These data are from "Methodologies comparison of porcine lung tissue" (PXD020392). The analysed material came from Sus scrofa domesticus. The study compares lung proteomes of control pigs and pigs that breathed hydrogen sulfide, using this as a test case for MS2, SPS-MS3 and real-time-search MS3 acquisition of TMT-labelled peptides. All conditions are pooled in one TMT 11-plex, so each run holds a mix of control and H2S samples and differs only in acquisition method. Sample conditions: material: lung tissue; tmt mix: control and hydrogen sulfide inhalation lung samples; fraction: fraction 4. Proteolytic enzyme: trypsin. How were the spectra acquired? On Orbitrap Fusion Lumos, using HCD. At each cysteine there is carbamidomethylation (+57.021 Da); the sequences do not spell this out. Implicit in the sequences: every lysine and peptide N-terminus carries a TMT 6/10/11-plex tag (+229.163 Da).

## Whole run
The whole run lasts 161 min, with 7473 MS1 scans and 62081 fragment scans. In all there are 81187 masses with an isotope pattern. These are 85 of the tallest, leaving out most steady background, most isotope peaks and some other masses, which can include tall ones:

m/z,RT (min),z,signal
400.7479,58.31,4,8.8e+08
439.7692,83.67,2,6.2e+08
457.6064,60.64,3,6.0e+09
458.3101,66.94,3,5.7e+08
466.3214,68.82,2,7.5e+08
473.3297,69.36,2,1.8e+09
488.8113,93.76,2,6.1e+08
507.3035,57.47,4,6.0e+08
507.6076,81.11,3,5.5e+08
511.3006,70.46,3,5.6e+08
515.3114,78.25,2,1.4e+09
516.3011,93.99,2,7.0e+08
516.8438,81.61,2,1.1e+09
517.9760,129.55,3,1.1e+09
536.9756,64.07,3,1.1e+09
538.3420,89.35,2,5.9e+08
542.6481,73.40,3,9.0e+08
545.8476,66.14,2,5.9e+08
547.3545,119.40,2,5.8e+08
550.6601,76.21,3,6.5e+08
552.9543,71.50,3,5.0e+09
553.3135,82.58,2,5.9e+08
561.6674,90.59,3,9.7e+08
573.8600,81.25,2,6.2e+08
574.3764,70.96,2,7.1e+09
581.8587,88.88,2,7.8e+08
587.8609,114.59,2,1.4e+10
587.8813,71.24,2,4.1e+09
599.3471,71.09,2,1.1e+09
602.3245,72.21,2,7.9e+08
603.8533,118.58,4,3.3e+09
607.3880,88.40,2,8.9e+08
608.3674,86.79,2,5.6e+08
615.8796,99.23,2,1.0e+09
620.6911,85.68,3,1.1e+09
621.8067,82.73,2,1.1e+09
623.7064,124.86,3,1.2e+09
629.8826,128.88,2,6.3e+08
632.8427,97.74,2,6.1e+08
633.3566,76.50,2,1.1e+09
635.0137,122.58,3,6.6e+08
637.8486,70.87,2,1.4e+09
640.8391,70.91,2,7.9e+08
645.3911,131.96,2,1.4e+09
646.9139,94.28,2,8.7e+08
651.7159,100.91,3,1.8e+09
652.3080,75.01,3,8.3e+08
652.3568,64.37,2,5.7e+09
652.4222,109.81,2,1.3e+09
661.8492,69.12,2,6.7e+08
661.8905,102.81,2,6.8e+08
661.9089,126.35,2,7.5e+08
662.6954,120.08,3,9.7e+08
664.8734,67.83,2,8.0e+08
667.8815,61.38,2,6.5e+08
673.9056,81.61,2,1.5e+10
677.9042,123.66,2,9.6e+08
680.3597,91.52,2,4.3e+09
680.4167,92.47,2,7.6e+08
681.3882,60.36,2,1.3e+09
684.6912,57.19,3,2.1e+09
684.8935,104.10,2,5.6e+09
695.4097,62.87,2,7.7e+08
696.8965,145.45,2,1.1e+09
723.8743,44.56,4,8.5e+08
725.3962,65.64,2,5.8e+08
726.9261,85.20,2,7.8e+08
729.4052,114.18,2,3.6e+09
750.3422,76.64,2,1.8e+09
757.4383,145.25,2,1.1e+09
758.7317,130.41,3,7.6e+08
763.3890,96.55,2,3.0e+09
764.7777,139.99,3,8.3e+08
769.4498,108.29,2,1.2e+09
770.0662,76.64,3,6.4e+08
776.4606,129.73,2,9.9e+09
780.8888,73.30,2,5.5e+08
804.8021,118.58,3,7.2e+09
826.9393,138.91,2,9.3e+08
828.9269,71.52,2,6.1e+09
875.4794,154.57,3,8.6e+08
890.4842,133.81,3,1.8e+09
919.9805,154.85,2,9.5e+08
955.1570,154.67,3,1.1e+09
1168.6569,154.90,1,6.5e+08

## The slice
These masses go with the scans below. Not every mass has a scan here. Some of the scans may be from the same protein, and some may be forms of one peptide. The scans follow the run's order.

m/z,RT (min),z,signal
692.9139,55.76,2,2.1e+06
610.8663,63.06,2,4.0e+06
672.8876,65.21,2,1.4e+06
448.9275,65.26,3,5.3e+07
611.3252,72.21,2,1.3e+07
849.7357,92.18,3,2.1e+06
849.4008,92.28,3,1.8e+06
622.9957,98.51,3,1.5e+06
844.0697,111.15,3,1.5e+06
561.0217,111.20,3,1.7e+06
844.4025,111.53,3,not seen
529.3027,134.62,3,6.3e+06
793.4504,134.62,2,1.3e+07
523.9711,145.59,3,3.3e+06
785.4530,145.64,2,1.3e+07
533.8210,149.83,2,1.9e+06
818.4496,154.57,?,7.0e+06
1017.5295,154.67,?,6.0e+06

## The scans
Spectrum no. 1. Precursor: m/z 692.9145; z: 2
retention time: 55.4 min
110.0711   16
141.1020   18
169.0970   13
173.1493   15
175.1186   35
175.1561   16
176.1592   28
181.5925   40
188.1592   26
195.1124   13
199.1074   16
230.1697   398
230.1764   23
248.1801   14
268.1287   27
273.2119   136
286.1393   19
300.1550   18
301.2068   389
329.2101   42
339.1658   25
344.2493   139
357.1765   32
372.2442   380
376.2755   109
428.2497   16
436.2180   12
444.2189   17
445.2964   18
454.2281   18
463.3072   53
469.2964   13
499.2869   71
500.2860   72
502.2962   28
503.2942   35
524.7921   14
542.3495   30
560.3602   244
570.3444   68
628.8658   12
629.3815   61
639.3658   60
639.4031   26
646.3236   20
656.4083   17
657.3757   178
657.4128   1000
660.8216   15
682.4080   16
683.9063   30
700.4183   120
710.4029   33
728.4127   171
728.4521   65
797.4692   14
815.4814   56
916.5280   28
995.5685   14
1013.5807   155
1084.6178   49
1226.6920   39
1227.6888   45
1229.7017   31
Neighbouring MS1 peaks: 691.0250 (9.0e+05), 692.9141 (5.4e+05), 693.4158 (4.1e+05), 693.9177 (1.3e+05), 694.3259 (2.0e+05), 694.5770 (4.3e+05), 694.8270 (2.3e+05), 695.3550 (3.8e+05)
Proposed sequence: AAPTSAPPSK [very strong, 99%]
Fragment assignments: 141.1020 is AP-CO internal, 169.0970 is AP internal, 195.1124 is PP internal, 199.1074 is PT internal, 230.1697 is intact tag, 268.1287 is PTS-H2O internal, 273.2119 is a1, 286.1393 is PTS internal, 301.2068 is b1, 344.2493 is a2, 357.1765 is APTS internal, 372.2442 is b2, 376.2755 is y1, 445.2964 is y2-H2O, 454.2281 is PTSAP internal, 463.3072 is y2, 469.2964 is b3, 542.3495 is y3-H2O, 560.3602 is y3, 570.3444 is b4, 629.3815 is a5, 639.3658 is b5-H2O, 639.4031 is y4-H2O, 657.3757 is b5, 657.4128 is y4, 683.9063 is precursor-H2O++, 700.4183 is a6, 710.4029 is b6-H2O, 728.4127 is b6, 728.4521 is y5, 797.4692 is y6-H2O, 815.4814 is y6, 916.5280 is y7, 995.5685 is y8-H2O, 1013.5807 is y8, 1084.6178 is y9

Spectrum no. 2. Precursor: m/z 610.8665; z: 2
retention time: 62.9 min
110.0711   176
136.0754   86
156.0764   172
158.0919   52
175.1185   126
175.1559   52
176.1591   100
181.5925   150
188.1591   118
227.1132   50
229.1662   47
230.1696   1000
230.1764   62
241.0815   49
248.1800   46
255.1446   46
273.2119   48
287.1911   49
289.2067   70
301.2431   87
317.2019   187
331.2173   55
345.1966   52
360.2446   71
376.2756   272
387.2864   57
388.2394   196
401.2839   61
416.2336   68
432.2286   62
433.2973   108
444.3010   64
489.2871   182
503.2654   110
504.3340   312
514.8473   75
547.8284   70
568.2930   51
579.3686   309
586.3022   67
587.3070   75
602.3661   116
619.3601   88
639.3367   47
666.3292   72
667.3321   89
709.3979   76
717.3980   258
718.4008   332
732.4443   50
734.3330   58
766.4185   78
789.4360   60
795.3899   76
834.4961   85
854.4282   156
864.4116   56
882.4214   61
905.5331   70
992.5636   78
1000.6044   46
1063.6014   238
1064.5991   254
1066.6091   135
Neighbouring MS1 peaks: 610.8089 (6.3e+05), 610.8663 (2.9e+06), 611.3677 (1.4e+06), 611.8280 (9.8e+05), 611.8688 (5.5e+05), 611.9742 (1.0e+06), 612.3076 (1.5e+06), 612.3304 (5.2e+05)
Proposed sequence: SATLDAGK [very strong, 99%]
Fragment assignments: 230.1696 is intact tag, 289.2067 is a1, 317.2019 is b1, 360.2446 is a2, 376.2756 is y1, 388.2394 is b2, 433.2973 is y2, 489.2871 is b3, 504.3340 is y3, 602.3661 is b4, 619.3601 is y4, 717.3980 is b5, 732.4443 is y5

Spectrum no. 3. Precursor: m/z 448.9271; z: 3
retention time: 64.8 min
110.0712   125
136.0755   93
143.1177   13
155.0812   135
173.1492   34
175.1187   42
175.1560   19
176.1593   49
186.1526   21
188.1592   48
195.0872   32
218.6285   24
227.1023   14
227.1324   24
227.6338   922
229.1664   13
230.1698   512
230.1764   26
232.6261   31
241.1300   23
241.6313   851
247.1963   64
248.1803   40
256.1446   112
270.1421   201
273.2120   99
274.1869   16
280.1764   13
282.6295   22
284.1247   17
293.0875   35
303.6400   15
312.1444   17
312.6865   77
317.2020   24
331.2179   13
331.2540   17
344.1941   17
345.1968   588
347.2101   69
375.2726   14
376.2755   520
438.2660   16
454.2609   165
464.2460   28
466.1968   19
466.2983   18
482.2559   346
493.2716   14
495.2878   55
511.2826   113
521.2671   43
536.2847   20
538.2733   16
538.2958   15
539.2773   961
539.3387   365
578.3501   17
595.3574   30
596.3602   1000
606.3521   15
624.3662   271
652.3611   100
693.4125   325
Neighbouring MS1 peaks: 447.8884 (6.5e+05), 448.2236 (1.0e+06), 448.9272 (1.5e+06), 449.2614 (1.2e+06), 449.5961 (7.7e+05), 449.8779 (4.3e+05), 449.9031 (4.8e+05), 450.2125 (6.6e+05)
Proposed sequence: DHGLPGYK [very strong, 99%]
Fragment assignments: 110.0712 is immonium H, 136.0755 is immonium Y, 155.0812 is PG internal, 195.0872 is HG internal, 230.1698 is intact tag, 232.6261 is b2-H2O++, 241.6313 is b2++, 270.1421 is b3++, 317.2020 is a1, 345.1968 is b1, 347.2101 is y4++, 376.2755 is y1, 454.2609 is a2, 464.2460 is b2-H2O, 482.2559 is b2, 511.2826 is a3, 521.2671 is b3-H2O, 539.2773 is b3, 539.3387 is y2, 578.3501 is y3-H2O, 596.3602 is y3, 624.3662 is a4, 652.3611 is b4, 693.4125 is y4

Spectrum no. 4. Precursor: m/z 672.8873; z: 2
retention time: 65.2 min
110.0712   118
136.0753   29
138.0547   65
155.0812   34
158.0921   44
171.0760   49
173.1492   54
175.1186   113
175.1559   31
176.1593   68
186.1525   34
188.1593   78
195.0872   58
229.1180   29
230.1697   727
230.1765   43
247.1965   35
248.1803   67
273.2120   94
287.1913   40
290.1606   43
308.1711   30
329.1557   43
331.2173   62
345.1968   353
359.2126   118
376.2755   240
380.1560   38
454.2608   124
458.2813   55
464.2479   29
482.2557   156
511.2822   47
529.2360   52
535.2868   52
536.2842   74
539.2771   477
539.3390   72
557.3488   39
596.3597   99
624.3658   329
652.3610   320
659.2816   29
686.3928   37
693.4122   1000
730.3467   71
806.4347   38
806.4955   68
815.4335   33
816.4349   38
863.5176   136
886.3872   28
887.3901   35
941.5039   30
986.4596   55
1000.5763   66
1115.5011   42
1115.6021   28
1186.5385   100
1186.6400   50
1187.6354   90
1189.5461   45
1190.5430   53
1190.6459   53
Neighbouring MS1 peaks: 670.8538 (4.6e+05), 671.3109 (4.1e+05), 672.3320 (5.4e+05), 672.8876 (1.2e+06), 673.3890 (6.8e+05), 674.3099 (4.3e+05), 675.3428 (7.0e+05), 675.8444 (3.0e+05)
Same neutral mass as scan 3, in a different charge state and at about the same time. The peaks in common include scan 3's b1, b2, b3, b4, y1, y2, y3 and y4.
Proposed sequence: DHGLPGYK [very strong, 99%]
Fragment assignments: 110.0712 is immonium H, 136.0753 is immonium Y, 155.0812 is PG internal, 195.0872 is HG internal, 230.1697 is intact tag, 308.1711 is HGL internal, 345.1968 is b1, 376.2755 is y1, 454.2608 is a2, 464.2479 is b2-H2O, 482.2557 is b2, 511.2822 is a3, 539.2771 is b3, 539.3390 is y2, 596.3597 is y3, 624.3658 is a4, 652.3610 is b4, 693.4122 is y4, 806.4347 is b6, 806.4955 is y5, 863.5176 is y6, 1000.5763 is y7

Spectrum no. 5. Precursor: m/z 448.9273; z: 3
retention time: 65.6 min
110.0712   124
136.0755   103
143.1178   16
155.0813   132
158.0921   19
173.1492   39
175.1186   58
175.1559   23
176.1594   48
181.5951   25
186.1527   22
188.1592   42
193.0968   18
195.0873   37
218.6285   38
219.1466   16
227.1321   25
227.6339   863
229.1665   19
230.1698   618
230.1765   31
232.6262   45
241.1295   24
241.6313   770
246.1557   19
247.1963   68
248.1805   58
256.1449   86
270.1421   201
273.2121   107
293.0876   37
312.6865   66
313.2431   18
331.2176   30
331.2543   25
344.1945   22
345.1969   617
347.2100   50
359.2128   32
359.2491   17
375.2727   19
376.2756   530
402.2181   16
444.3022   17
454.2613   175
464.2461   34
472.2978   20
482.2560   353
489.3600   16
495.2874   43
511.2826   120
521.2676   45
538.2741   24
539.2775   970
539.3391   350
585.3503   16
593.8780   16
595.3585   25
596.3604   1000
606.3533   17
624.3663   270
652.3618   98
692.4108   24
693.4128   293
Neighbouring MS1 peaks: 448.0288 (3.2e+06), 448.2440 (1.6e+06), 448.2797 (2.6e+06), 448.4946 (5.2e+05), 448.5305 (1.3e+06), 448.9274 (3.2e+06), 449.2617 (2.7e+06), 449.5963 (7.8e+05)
Same neutral mass as scan 4, in a different charge state and at about the same time. The peaks in common include that scan's b1, b2, b3, b4, y1, y2, y3 and y4.
Proposed sequence: DHGLPGYK [very strong, 99%]
Fragment assignments: 110.0712 is immonium H, 136.0755 is immonium Y, 155.0813 is PG internal, 195.0873 is HG internal, 230.1698 is intact tag, 232.6262 is b2-H2O++, 241.6313 is b2++, 270.1421 is b3++, 345.1969 is b1, 347.2100 is y4++, 359.2491 is y1-NH3, 376.2756 is y1, 454.2613 is a2, 464.2461 is b2-H2O, 482.2560 is b2, 511.2826 is a3, 521.2676 is b3-H2O, 539.2775 is b3, 539.3391 is y2, 596.3604 is y3, 624.3663 is a4, 652.3618 is b4, 693.4128 is y4

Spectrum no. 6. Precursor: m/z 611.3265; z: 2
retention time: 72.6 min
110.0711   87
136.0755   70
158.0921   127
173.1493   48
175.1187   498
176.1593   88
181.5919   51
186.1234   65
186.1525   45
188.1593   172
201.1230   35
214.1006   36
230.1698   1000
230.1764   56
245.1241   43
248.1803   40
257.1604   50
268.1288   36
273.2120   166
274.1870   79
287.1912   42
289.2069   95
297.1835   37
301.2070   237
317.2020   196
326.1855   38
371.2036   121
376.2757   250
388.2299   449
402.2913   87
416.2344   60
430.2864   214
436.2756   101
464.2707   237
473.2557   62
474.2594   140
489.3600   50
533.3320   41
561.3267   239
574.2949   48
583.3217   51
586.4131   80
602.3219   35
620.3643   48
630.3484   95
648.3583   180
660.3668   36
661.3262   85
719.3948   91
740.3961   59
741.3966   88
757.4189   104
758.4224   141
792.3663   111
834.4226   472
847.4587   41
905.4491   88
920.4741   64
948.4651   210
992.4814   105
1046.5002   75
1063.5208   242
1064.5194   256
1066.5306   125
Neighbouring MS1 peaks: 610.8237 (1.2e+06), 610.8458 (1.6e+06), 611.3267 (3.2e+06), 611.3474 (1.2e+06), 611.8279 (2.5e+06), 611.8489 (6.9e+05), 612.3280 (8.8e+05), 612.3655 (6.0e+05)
Proposed sequence: SLMSADNVR [very strong, 99%]
Fragment assignments: 158.0921 is y1-NH3, 175.1187 is y1, 230.1698 is intact tag, 257.1604 is y2-NH3, 274.1870 is y2, 289.2069 is a1, 317.2020 is b1, 371.2036 is y3-NH3, 388.2299 is y3, 402.2913 is a2, 430.2864 is b2, 533.3320 is a3, 561.3267 is b3, 574.2949 is y5, 602.3219 is precursor-H2O++, 620.3643 is a4, 630.3484 is b4-H2O, 648.3583 is b4, 661.3262 is y6, 719.3948 is b5, 792.3663 is y7, 834.4226 is b6, 905.4491 is y8, 920.4741 is a7, 948.4651 is b7

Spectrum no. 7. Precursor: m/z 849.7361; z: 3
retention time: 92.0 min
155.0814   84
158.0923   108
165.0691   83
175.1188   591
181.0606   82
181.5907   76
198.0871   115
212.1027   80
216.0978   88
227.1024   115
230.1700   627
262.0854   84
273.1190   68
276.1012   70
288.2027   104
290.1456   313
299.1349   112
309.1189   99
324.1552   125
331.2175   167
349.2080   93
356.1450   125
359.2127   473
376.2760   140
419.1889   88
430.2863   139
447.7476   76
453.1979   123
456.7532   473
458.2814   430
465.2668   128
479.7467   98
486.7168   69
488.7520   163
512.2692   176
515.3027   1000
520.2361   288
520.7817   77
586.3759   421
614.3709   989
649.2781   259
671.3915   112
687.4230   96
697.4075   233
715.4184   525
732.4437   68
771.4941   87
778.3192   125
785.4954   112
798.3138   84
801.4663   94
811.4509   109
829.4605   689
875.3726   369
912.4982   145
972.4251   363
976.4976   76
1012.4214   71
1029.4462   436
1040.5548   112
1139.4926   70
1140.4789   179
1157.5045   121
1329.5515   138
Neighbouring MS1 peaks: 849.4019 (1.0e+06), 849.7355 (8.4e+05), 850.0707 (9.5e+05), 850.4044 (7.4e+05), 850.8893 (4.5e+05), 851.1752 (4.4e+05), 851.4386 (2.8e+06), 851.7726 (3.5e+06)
Proposed sequence: EVGVTNM[+15.9949]QLGDQGPPEETEDR at M+1 [very strong, 99%]
Fragment assignments: 155.0814 is GP internal, 158.0923 is y1-NH3, 175.1188 is y1, 198.0871 is TN-H2O internal, 216.0978 is TN internal, 227.1024 is PE internal, 230.1700 is intact tag, 262.0854 is NM[+15.9949] internal, 273.1190 is y2-NH3, 276.1012 is M[+15.9949]Q internal, 290.1456 is y2, 324.1552 is PPE internal, 331.2175 is a1, 356.1450 is PEE internal, 359.2127 is b1, 419.1889 is y3, 430.2863 is a2, 453.1979 is PPEE internal, 458.2814 is b2, 486.7168 is y8++, 515.3027 is b3, 520.2361 is y4, 586.3759 is a4, 614.3709 is b4, 649.2781 is y5, 687.4230 is a5, 697.4075 is b5-H2O, 715.4184 is b5, 778.3192 is y6, 801.4663 is a6, 811.4509 is b6-H2O, 829.4605 is b6, 875.3726 is y7, 912.4982 is b7-CH4SO, 972.4251 is y8, 976.4976 is b7, 1012.4214 is y9-NH3, 1029.4462 is y9, 1040.5548 is b8-CH4SO, 1139.4926 is y10-H2O, 1140.4789 is y10-NH3, 1157.5045 is y10, 1329.5515 is y12

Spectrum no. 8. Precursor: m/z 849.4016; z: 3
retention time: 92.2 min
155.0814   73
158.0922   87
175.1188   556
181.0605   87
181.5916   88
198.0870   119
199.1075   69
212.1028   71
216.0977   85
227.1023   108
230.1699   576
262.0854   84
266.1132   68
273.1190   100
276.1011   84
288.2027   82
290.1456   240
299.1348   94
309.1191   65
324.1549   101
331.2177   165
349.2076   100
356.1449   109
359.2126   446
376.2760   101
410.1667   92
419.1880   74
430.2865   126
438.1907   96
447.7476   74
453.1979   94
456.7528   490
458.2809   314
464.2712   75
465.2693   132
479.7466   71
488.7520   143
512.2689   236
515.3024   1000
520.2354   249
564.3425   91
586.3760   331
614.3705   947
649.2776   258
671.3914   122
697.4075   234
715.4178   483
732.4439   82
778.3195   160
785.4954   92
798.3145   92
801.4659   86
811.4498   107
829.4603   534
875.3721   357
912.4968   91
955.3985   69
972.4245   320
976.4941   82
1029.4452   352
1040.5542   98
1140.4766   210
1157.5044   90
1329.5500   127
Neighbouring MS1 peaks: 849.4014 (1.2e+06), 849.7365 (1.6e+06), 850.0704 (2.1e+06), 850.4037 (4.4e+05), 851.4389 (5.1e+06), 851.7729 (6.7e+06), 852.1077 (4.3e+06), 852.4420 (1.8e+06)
Proposed sequence: EVGVTNM[+15.9949]QLGDQGPPEETEDR [very strong, 99%]
Fragment assignments: 155.0814 is GP internal, 158.0922 is y1-NH3, 175.1188 is y1, 198.0870 is TN-H2O internal, 199.1075 is PE-CO internal, 216.0977 is TN internal, 227.1023 is PE internal, 230.1699 is intact tag, 262.0854 is NM[+15.9949] internal, 273.1190 is y2-NH3, 276.1011 is M[+15.9949]Q internal, 290.1456 is y2, 324.1549 is PPE internal, 331.2177 is a1, 356.1449 is PEE internal, 359.2126 is b1, 419.1880 is y3, 430.2865 is a2, 438.1907 is y7++, 453.1979 is PPEE internal, 458.2809 is b2, 515.3024 is b3, 520.2354 is y4, 586.3760 is a4, 614.3705 is b4, 649.2776 is y5, 697.4075 is b5-H2O, 715.4178 is b5, 778.3195 is y6, 801.4659 is a6, 811.4498 is b6-H2O, 829.4603 is b6, 875.3721 is y7, 912.4968 is b7-CH4SO, 955.3985 is y8-NH3, 972.4245 is y8, 976.4941 is b7, 1029.4452 is y9, 1040.5542 is b8-CH4SO, 1140.4766 is y10-NH3, 1157.5044 is y10, 1329.5500 is y12

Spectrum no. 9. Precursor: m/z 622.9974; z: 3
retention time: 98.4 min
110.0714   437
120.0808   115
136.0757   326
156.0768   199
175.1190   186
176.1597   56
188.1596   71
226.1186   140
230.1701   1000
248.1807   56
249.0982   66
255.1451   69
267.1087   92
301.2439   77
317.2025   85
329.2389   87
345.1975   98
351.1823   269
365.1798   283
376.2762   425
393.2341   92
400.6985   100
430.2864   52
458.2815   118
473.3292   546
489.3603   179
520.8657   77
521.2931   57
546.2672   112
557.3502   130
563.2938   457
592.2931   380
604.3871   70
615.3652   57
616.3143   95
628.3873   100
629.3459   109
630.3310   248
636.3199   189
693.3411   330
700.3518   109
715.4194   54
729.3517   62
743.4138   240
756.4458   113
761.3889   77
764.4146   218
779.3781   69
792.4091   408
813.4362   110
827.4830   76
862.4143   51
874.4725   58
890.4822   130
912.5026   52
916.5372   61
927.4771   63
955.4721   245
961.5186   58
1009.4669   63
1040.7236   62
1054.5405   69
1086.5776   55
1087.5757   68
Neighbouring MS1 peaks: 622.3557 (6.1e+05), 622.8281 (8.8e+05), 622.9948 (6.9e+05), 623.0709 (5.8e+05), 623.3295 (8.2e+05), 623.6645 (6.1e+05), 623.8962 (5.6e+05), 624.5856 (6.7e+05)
Proposed sequence: YQDGVYVLHPQYR [very strong, 99%]
Fragment assignments: 110.0714 is immonium H, 136.0757 is immonium Y, 175.1190 is y1, 230.1701 is intact tag, 393.2341 is b1, 521.2931 is b2, 546.2672 is y4-NH3, 563.2938 is y4, 636.3199 is b3, 693.3411 is b4, 700.3518 is y5, 764.4146 is a5, 792.4091 is b5, 813.4362 is y6, 912.5026 is y7, 927.4771 is a6, 955.4721 is b6, 1054.5405 is b7

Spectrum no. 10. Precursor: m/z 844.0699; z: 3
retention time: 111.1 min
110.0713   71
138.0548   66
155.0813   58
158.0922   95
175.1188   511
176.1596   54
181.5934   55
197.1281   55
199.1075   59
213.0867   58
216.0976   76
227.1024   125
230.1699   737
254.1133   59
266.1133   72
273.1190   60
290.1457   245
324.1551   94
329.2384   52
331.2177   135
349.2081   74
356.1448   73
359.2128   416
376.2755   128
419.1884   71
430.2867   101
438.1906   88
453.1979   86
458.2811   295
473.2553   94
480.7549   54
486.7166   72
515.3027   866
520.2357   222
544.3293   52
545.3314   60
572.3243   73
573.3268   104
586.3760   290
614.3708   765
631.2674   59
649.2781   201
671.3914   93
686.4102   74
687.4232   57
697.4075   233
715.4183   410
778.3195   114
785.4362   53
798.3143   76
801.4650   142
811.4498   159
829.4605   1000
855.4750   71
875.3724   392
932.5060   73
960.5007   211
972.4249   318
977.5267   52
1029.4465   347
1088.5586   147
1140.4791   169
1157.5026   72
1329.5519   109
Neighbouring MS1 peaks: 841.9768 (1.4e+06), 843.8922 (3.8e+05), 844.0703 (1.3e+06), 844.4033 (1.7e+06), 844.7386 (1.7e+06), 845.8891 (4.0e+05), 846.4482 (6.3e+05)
Relative to scan 8, this peptide measures about 16.00 Da lighter. The peaks in common include scan 8's y5, y6, y7, y7++, y8, y9, y10 and y12. Moved by the same mass: that scan's b7 to 960.5007.
Proposed sequence: EVGVTNMQLGDQGPPEETEDR [very strong, 99%]
Fragment assignments: 155.0813 is GP internal, 158.0922 is y1-NH3, 175.1188 is y1, 199.1075 is PE-CO internal, 216.0976 is TN internal, 227.1024 is PE internal, 230.1699 is intact tag, 273.1190 is y2-NH3, 290.1457 is y2, 324.1551 is PPE internal, 331.2177 is a1, 356.1448 is PEE internal, 359.2128 is b1, 419.1884 is y3, 430.2867 is a2, 438.1906 is y7++, 453.1979 is PPEE internal, 458.2811 is b2, 486.7166 is y8++, 515.3027 is b3, 520.2357 is y4, 586.3760 is a4, 614.3708 is b4, 631.2674 is y5-H2O, 649.2781 is y5, 687.4232 is a5, 697.4075 is b5-H2O, 715.4183 is b5, 778.3195 is y6, 801.4650 is a6, 811.4498 is b6-H2O, 829.4605 is b6, 875.3724 is y7, 932.5060 is a7, 960.5007 is b7, 972.4249 is y8, 1029.4465 is y9, 1088.5586 is b8, 1140.4791 is y10-NH3, 1157.5026 is y10, 1329.5519 is y12

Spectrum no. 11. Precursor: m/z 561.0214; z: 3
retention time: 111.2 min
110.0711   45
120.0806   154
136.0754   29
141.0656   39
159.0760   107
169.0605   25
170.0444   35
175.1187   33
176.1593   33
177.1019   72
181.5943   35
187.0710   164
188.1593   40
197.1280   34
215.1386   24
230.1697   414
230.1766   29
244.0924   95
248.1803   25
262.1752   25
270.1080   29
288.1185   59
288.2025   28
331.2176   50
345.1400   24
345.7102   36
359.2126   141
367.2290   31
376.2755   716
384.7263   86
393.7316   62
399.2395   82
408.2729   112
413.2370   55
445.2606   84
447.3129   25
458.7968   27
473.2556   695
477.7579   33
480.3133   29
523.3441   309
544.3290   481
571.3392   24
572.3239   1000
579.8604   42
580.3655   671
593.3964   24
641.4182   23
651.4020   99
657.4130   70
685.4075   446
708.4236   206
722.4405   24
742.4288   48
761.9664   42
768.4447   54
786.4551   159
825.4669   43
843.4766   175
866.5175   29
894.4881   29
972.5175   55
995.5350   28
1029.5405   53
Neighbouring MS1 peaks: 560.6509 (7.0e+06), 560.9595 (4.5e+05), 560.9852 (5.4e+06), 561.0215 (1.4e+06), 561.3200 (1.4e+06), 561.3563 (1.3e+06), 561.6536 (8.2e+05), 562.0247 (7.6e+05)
Proposed sequence: KLDTLEFK [strong, 95%]
Fragment assignments: 120.0806 is immonium F, 230.1697 is intact tag, 262.1752 is y2++, 376.2755 is y1, 408.2729 is b3++, 458.7968 is b4++, 523.3441 is y2, 579.8604 is b6++, 866.5175 is y5
Likely also present: ENVLTGEGAGFK [z=3] - 473.2556 is b2, 572.3239 is b3, 580.3655 is y3, 651.4020 is y4, 685.4075 is b4, 708.4236 is y5, 786.4551 is b5, 843.4766 is b6, 894.4881 is y7, 972.5175 is b7, 995.5350 is y8, 1029.5405 is b8

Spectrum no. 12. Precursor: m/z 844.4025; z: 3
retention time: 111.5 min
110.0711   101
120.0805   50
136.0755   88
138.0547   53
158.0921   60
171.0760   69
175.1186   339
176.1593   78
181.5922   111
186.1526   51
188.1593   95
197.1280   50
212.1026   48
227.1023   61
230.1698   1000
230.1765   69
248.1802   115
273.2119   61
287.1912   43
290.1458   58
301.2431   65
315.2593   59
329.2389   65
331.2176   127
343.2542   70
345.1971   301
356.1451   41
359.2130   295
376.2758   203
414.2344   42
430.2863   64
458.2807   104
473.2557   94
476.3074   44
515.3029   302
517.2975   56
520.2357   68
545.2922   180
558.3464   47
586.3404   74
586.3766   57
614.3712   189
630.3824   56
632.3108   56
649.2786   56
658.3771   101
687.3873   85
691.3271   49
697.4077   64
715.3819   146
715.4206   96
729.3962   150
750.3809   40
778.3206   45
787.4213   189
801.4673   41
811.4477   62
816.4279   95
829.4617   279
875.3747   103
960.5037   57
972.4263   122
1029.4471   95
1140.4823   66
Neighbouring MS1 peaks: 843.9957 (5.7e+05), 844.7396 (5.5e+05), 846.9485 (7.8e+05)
Proposed sequence: EVGVTNMQLGDQGPPEETEDR at M+1 [very strong, 99%]
Fragment assignments: 158.0921 is y1-NH3, 175.1186 is y1, 230.1698 is intact tag, 290.1458 is y2, 331.2176 is a1, 356.1451 is PEE internal, 359.2130 is b1, 430.2863 is a2, 458.2807 is b2, 515.3029 is b3, 520.2357 is y4, 586.3766 is a4, 614.3712 is b4, 649.2786 is y5, 697.4077 is b5-H2O, 715.4206 is b5, 778.3206 is y6, 801.4673 is a6, 811.4477 is b6-H2O, 829.4617 is b6, 875.3747 is y7, 960.5037 is b7, 972.4263 is y8, 1029.4471 is y9, 1140.4823 is y10-NH3

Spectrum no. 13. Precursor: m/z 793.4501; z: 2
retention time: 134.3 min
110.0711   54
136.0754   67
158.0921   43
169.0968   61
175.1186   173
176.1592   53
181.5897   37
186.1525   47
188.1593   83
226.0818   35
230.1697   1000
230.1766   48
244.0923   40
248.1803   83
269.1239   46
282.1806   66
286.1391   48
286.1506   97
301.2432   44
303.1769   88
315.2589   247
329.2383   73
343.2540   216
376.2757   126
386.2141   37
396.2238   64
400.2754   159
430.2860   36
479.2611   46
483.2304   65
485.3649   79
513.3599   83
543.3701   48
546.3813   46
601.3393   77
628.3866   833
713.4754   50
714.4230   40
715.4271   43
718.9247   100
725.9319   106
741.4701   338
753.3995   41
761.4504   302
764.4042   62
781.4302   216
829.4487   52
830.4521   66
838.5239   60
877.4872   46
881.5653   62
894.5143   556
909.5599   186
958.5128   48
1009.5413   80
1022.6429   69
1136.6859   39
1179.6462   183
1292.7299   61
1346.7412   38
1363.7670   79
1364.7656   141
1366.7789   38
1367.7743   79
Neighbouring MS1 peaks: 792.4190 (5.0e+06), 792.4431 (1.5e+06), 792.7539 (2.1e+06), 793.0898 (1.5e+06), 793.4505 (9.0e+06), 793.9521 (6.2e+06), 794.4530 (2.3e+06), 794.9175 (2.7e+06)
Proposed sequence: IGLDLPALNM[+15.9949]QR [very strong, 99%]
Fragment assignments: 158.0921 is y1-NH3, 175.1186 is y1, 230.1697 is intact tag, 282.1806 is LPA internal, 286.1391 is GLD internal, 286.1506 is y2-NH3, 303.1769 is y2, 315.2589 is a1, 343.2540 is b1, 386.2141 is y3-CH4SO, 396.2238 is PALN internal, 400.2754 is b2, 485.3649 is a3, 513.3599 is b3, 628.3866 is b4, 713.4754 is a5, 741.4701 is b5, 761.4504 is precursor-CH4SO++, 781.4302 is y7-CH4SO, 838.5239 is b6, 881.5653 is a7, 894.5143 is y8-CH4SO, 909.5599 is b7, 958.5128 is y8, 1009.5413 is y9-CH4SO, 1022.6429 is b8, 1136.6859 is b9, 1179.6462 is y11-CH4SO

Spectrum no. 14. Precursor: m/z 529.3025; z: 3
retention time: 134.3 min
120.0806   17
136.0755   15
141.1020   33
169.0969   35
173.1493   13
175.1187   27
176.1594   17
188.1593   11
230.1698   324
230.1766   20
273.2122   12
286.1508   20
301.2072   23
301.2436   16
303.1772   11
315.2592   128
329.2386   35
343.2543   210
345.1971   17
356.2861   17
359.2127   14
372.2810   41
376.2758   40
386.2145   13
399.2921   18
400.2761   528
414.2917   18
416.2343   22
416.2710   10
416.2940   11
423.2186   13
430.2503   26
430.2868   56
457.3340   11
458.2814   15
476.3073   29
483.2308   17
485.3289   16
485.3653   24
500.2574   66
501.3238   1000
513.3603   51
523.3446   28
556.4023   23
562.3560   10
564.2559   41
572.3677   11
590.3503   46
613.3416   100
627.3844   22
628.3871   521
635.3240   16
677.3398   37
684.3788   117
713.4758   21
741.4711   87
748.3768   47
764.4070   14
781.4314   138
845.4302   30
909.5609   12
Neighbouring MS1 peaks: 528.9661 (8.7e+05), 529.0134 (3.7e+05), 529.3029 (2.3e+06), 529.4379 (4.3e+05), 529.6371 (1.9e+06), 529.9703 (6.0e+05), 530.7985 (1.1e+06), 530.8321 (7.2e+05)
Same neutral mass as scan 13, at another charge and at about the same time. The peaks in common include that scan's b1, b2, b3, b4, b5, b7, y1 and y2.
Proposed sequence: IGLDLPALNM[+15.9949]QR [very strong, 99%]
Fragment assignments: 141.1020 is PA-CO internal, 169.0969 is PA internal, 175.1187 is y1, 230.1698 is intact tag, 286.1508 is y2-NH3, 303.1772 is y2, 315.2592 is a1, 343.2543 is b1, 372.2810 is a2, 386.2145 is y3-CH4SO, 400.2761 is b2, 423.2186 is y7++, 485.3653 is a3, 500.2574 is y4-CH4SO, 513.3603 is b3, 564.2559 is y4, 613.3416 is y5-CH4SO, 628.3871 is b4, 677.3398 is y5, 684.3788 is y6-CH4SO, 713.4758 is a5, 741.4711 is b5, 748.3768 is y6, 781.4314 is y7-CH4SO, 845.4302 is y7, 909.5609 is b7

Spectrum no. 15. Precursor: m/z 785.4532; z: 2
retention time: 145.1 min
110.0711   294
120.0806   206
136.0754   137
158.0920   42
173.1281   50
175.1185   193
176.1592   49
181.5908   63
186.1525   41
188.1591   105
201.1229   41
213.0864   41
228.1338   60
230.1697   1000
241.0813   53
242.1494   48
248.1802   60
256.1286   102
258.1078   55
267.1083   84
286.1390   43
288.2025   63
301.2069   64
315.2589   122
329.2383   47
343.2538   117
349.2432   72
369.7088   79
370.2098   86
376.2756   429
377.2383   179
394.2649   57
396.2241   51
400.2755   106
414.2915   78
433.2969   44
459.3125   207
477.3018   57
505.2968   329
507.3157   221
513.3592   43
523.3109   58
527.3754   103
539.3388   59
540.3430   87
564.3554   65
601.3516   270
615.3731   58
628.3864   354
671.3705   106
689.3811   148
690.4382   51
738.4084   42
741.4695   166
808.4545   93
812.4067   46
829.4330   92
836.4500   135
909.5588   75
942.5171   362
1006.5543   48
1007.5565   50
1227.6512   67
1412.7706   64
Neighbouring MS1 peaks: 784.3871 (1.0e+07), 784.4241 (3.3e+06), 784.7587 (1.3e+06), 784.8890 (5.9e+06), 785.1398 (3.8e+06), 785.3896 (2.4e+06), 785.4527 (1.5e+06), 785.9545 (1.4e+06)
Against scan 13, the neutral mass is about 15.99 Da lighter. Recurring here: that scan's b1, b2, b3, b4, b5, b7 and y1. Shifted by that mass: that scan's y8 to 942.5171.
Proposed sequence: IGLDLPALNMQR [very strong, 99%]
Fragment assignments: 158.0920 is y1-NH3, 175.1185 is y1, 230.1697 is intact tag, 286.1390 is GLD internal, 315.2589 is a1, 343.2538 is b1, 396.2241 is PALN internal, 400.2755 is b2, 513.3592 is b3, 628.3864 is b4, 741.4695 is b5, 812.4067 is y7-NH3, 829.4330 is y7, 909.5588 is b7, 942.5171 is y8, 1227.6512 is y11

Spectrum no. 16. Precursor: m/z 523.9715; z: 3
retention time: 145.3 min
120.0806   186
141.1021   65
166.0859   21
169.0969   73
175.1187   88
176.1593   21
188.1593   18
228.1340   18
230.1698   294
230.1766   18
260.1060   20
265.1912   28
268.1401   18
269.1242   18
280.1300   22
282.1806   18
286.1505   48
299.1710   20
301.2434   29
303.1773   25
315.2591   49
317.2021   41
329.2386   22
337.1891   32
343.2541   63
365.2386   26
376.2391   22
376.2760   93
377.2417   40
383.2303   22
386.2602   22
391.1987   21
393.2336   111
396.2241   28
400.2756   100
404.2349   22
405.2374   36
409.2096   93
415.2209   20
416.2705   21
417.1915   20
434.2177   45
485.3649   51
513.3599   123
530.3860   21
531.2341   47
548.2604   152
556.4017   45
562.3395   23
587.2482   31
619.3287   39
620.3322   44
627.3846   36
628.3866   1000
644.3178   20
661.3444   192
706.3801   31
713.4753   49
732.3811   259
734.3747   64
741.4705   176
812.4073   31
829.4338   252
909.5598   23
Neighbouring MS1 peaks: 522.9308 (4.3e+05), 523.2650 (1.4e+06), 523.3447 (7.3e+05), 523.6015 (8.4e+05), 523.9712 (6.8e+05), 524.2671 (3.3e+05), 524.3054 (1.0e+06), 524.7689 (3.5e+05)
The same neutral mass as scan 15, at another charge and at about the same time. Recurring here: that scan's b1, b2, b3, b4, b5, b7, y1 and y7.
Proposed sequence: IGLDLPALNMQR [very strong, 99%]
Fragment assignments: 141.1021 is PA-CO internal, 169.0969 is PA internal, 175.1187 is y1, 228.1340 is LN internal, 230.1698 is intact tag, 260.1060 is MQ internal, 282.1806 is LPA internal, 286.1505 is y2-NH3, 299.1710 is ALN internal, 303.1773 is y2, 315.2591 is a1, 343.2541 is b1, 396.2241 is PALN internal, 400.2756 is b2, 415.2209 is y7++, 417.1915 is y3-NH3, 434.2177 is y3, 485.3649 is a3, 513.3599 is b3, 531.2341 is y4-NH3, 548.2604 is y4, 628.3866 is b4, 644.3178 is y5-NH3, 661.3444 is y5, 713.4753 is a5, 732.3811 is y6, 741.4705 is b5, 812.4073 is y7-NH3, 829.4338 is y7, 909.5598 is b7

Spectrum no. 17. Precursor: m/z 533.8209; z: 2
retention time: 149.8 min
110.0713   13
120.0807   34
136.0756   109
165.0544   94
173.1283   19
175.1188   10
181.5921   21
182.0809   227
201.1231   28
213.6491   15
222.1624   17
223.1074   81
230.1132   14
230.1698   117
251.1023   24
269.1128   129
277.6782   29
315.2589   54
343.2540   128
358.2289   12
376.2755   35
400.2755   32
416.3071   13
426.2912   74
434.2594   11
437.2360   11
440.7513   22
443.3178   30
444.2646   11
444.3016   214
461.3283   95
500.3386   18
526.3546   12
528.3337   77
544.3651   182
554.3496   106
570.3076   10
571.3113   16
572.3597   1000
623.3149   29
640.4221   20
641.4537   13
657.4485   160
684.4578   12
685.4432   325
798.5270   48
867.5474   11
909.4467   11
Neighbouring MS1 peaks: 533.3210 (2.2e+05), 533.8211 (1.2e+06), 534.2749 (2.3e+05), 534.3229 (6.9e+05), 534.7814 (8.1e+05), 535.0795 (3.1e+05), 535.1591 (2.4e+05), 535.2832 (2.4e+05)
Proposed sequence: LTQILSY [very strong, 99%]
Fragment assignments: 136.0756 is immonium Y, 173.1283 is LS-CO internal, 182.0809 is y1, 201.1231 is LS internal, 230.1132 is TQ internal, 230.1698 is intact tag, 251.1023 is y2-H2O, 269.1128 is y2, 315.2589 is a1, 343.2540 is b1, 416.3071 is a2, 426.2912 is b2-H2O, 444.3016 is b2, 544.3651 is a3, 554.3496 is b3-H2O, 572.3597 is b3, 657.4485 is a4, 685.4432 is b4, 798.5270 is b5, 867.5474 is b6-H2O

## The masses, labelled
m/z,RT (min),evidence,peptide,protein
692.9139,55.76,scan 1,AAPTSAPPSK,IK cytokine (A0A4X1SFW7)
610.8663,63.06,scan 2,SATLDAGK,DHX15
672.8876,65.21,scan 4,DHGLPGYK,MPO
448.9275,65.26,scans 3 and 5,DHGLPGYK,MPO
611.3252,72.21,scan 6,SLMSADNVR,DHX15
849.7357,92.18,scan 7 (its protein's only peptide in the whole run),EVGVTNM[+15.9949]QLGDQGPPEETEDR at M+1,PODXL (rests on one peptide)
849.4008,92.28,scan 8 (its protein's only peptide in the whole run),EVGVTNM[+15.9949]QLGDQGPPEETEDR,PODXL (rests on one peptide)
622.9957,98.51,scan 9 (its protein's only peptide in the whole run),YQDGVYVLHPQYR,SERAC1 (rests on one peptide)
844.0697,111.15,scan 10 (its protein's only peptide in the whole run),EVGVTNMQLGDQGPPEETEDR,PODXL (rests on one peptide)
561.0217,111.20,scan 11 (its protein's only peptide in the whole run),KLDTLEFK,RSBN1L (rests on one peptide)
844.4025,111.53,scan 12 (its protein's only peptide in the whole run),EVGVTNMQLGDQGPPEETEDR at M+1,PODXL (rests on one peptide)
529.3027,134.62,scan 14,IGLDLPALNM[+15.9949]QR,MPO
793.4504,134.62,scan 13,IGLDLPALNM[+15.9949]QR,MPO
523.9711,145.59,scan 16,IGLDLPALNMQR,MPO
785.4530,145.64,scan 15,IGLDLPALNMQR,MPO
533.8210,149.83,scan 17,LTQILSY,IK cytokine (A0A4X1SFW7)
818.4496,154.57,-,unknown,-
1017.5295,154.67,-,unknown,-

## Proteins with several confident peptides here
- Scans 1 and 17: 2 peptides of IK cytokine (A0A4X1SFW7). These scans cover residues 168-177 and 405-411 of its 676 residues.
- Scans 2 and 6: 2 peptides of ATP-dependent RNA helicase DHX15 (DHX15, A0A8D0X618). These scans cover residues 341-348 and 702-710 of its 844 residues.
- Scans 3, 4, 5, 13, 14, 15 and 16: 2 peptides of Myeloperoxidase (MPO, K7GRV6). These scans cover residues 565-576 and 579-586 of its 731 residues.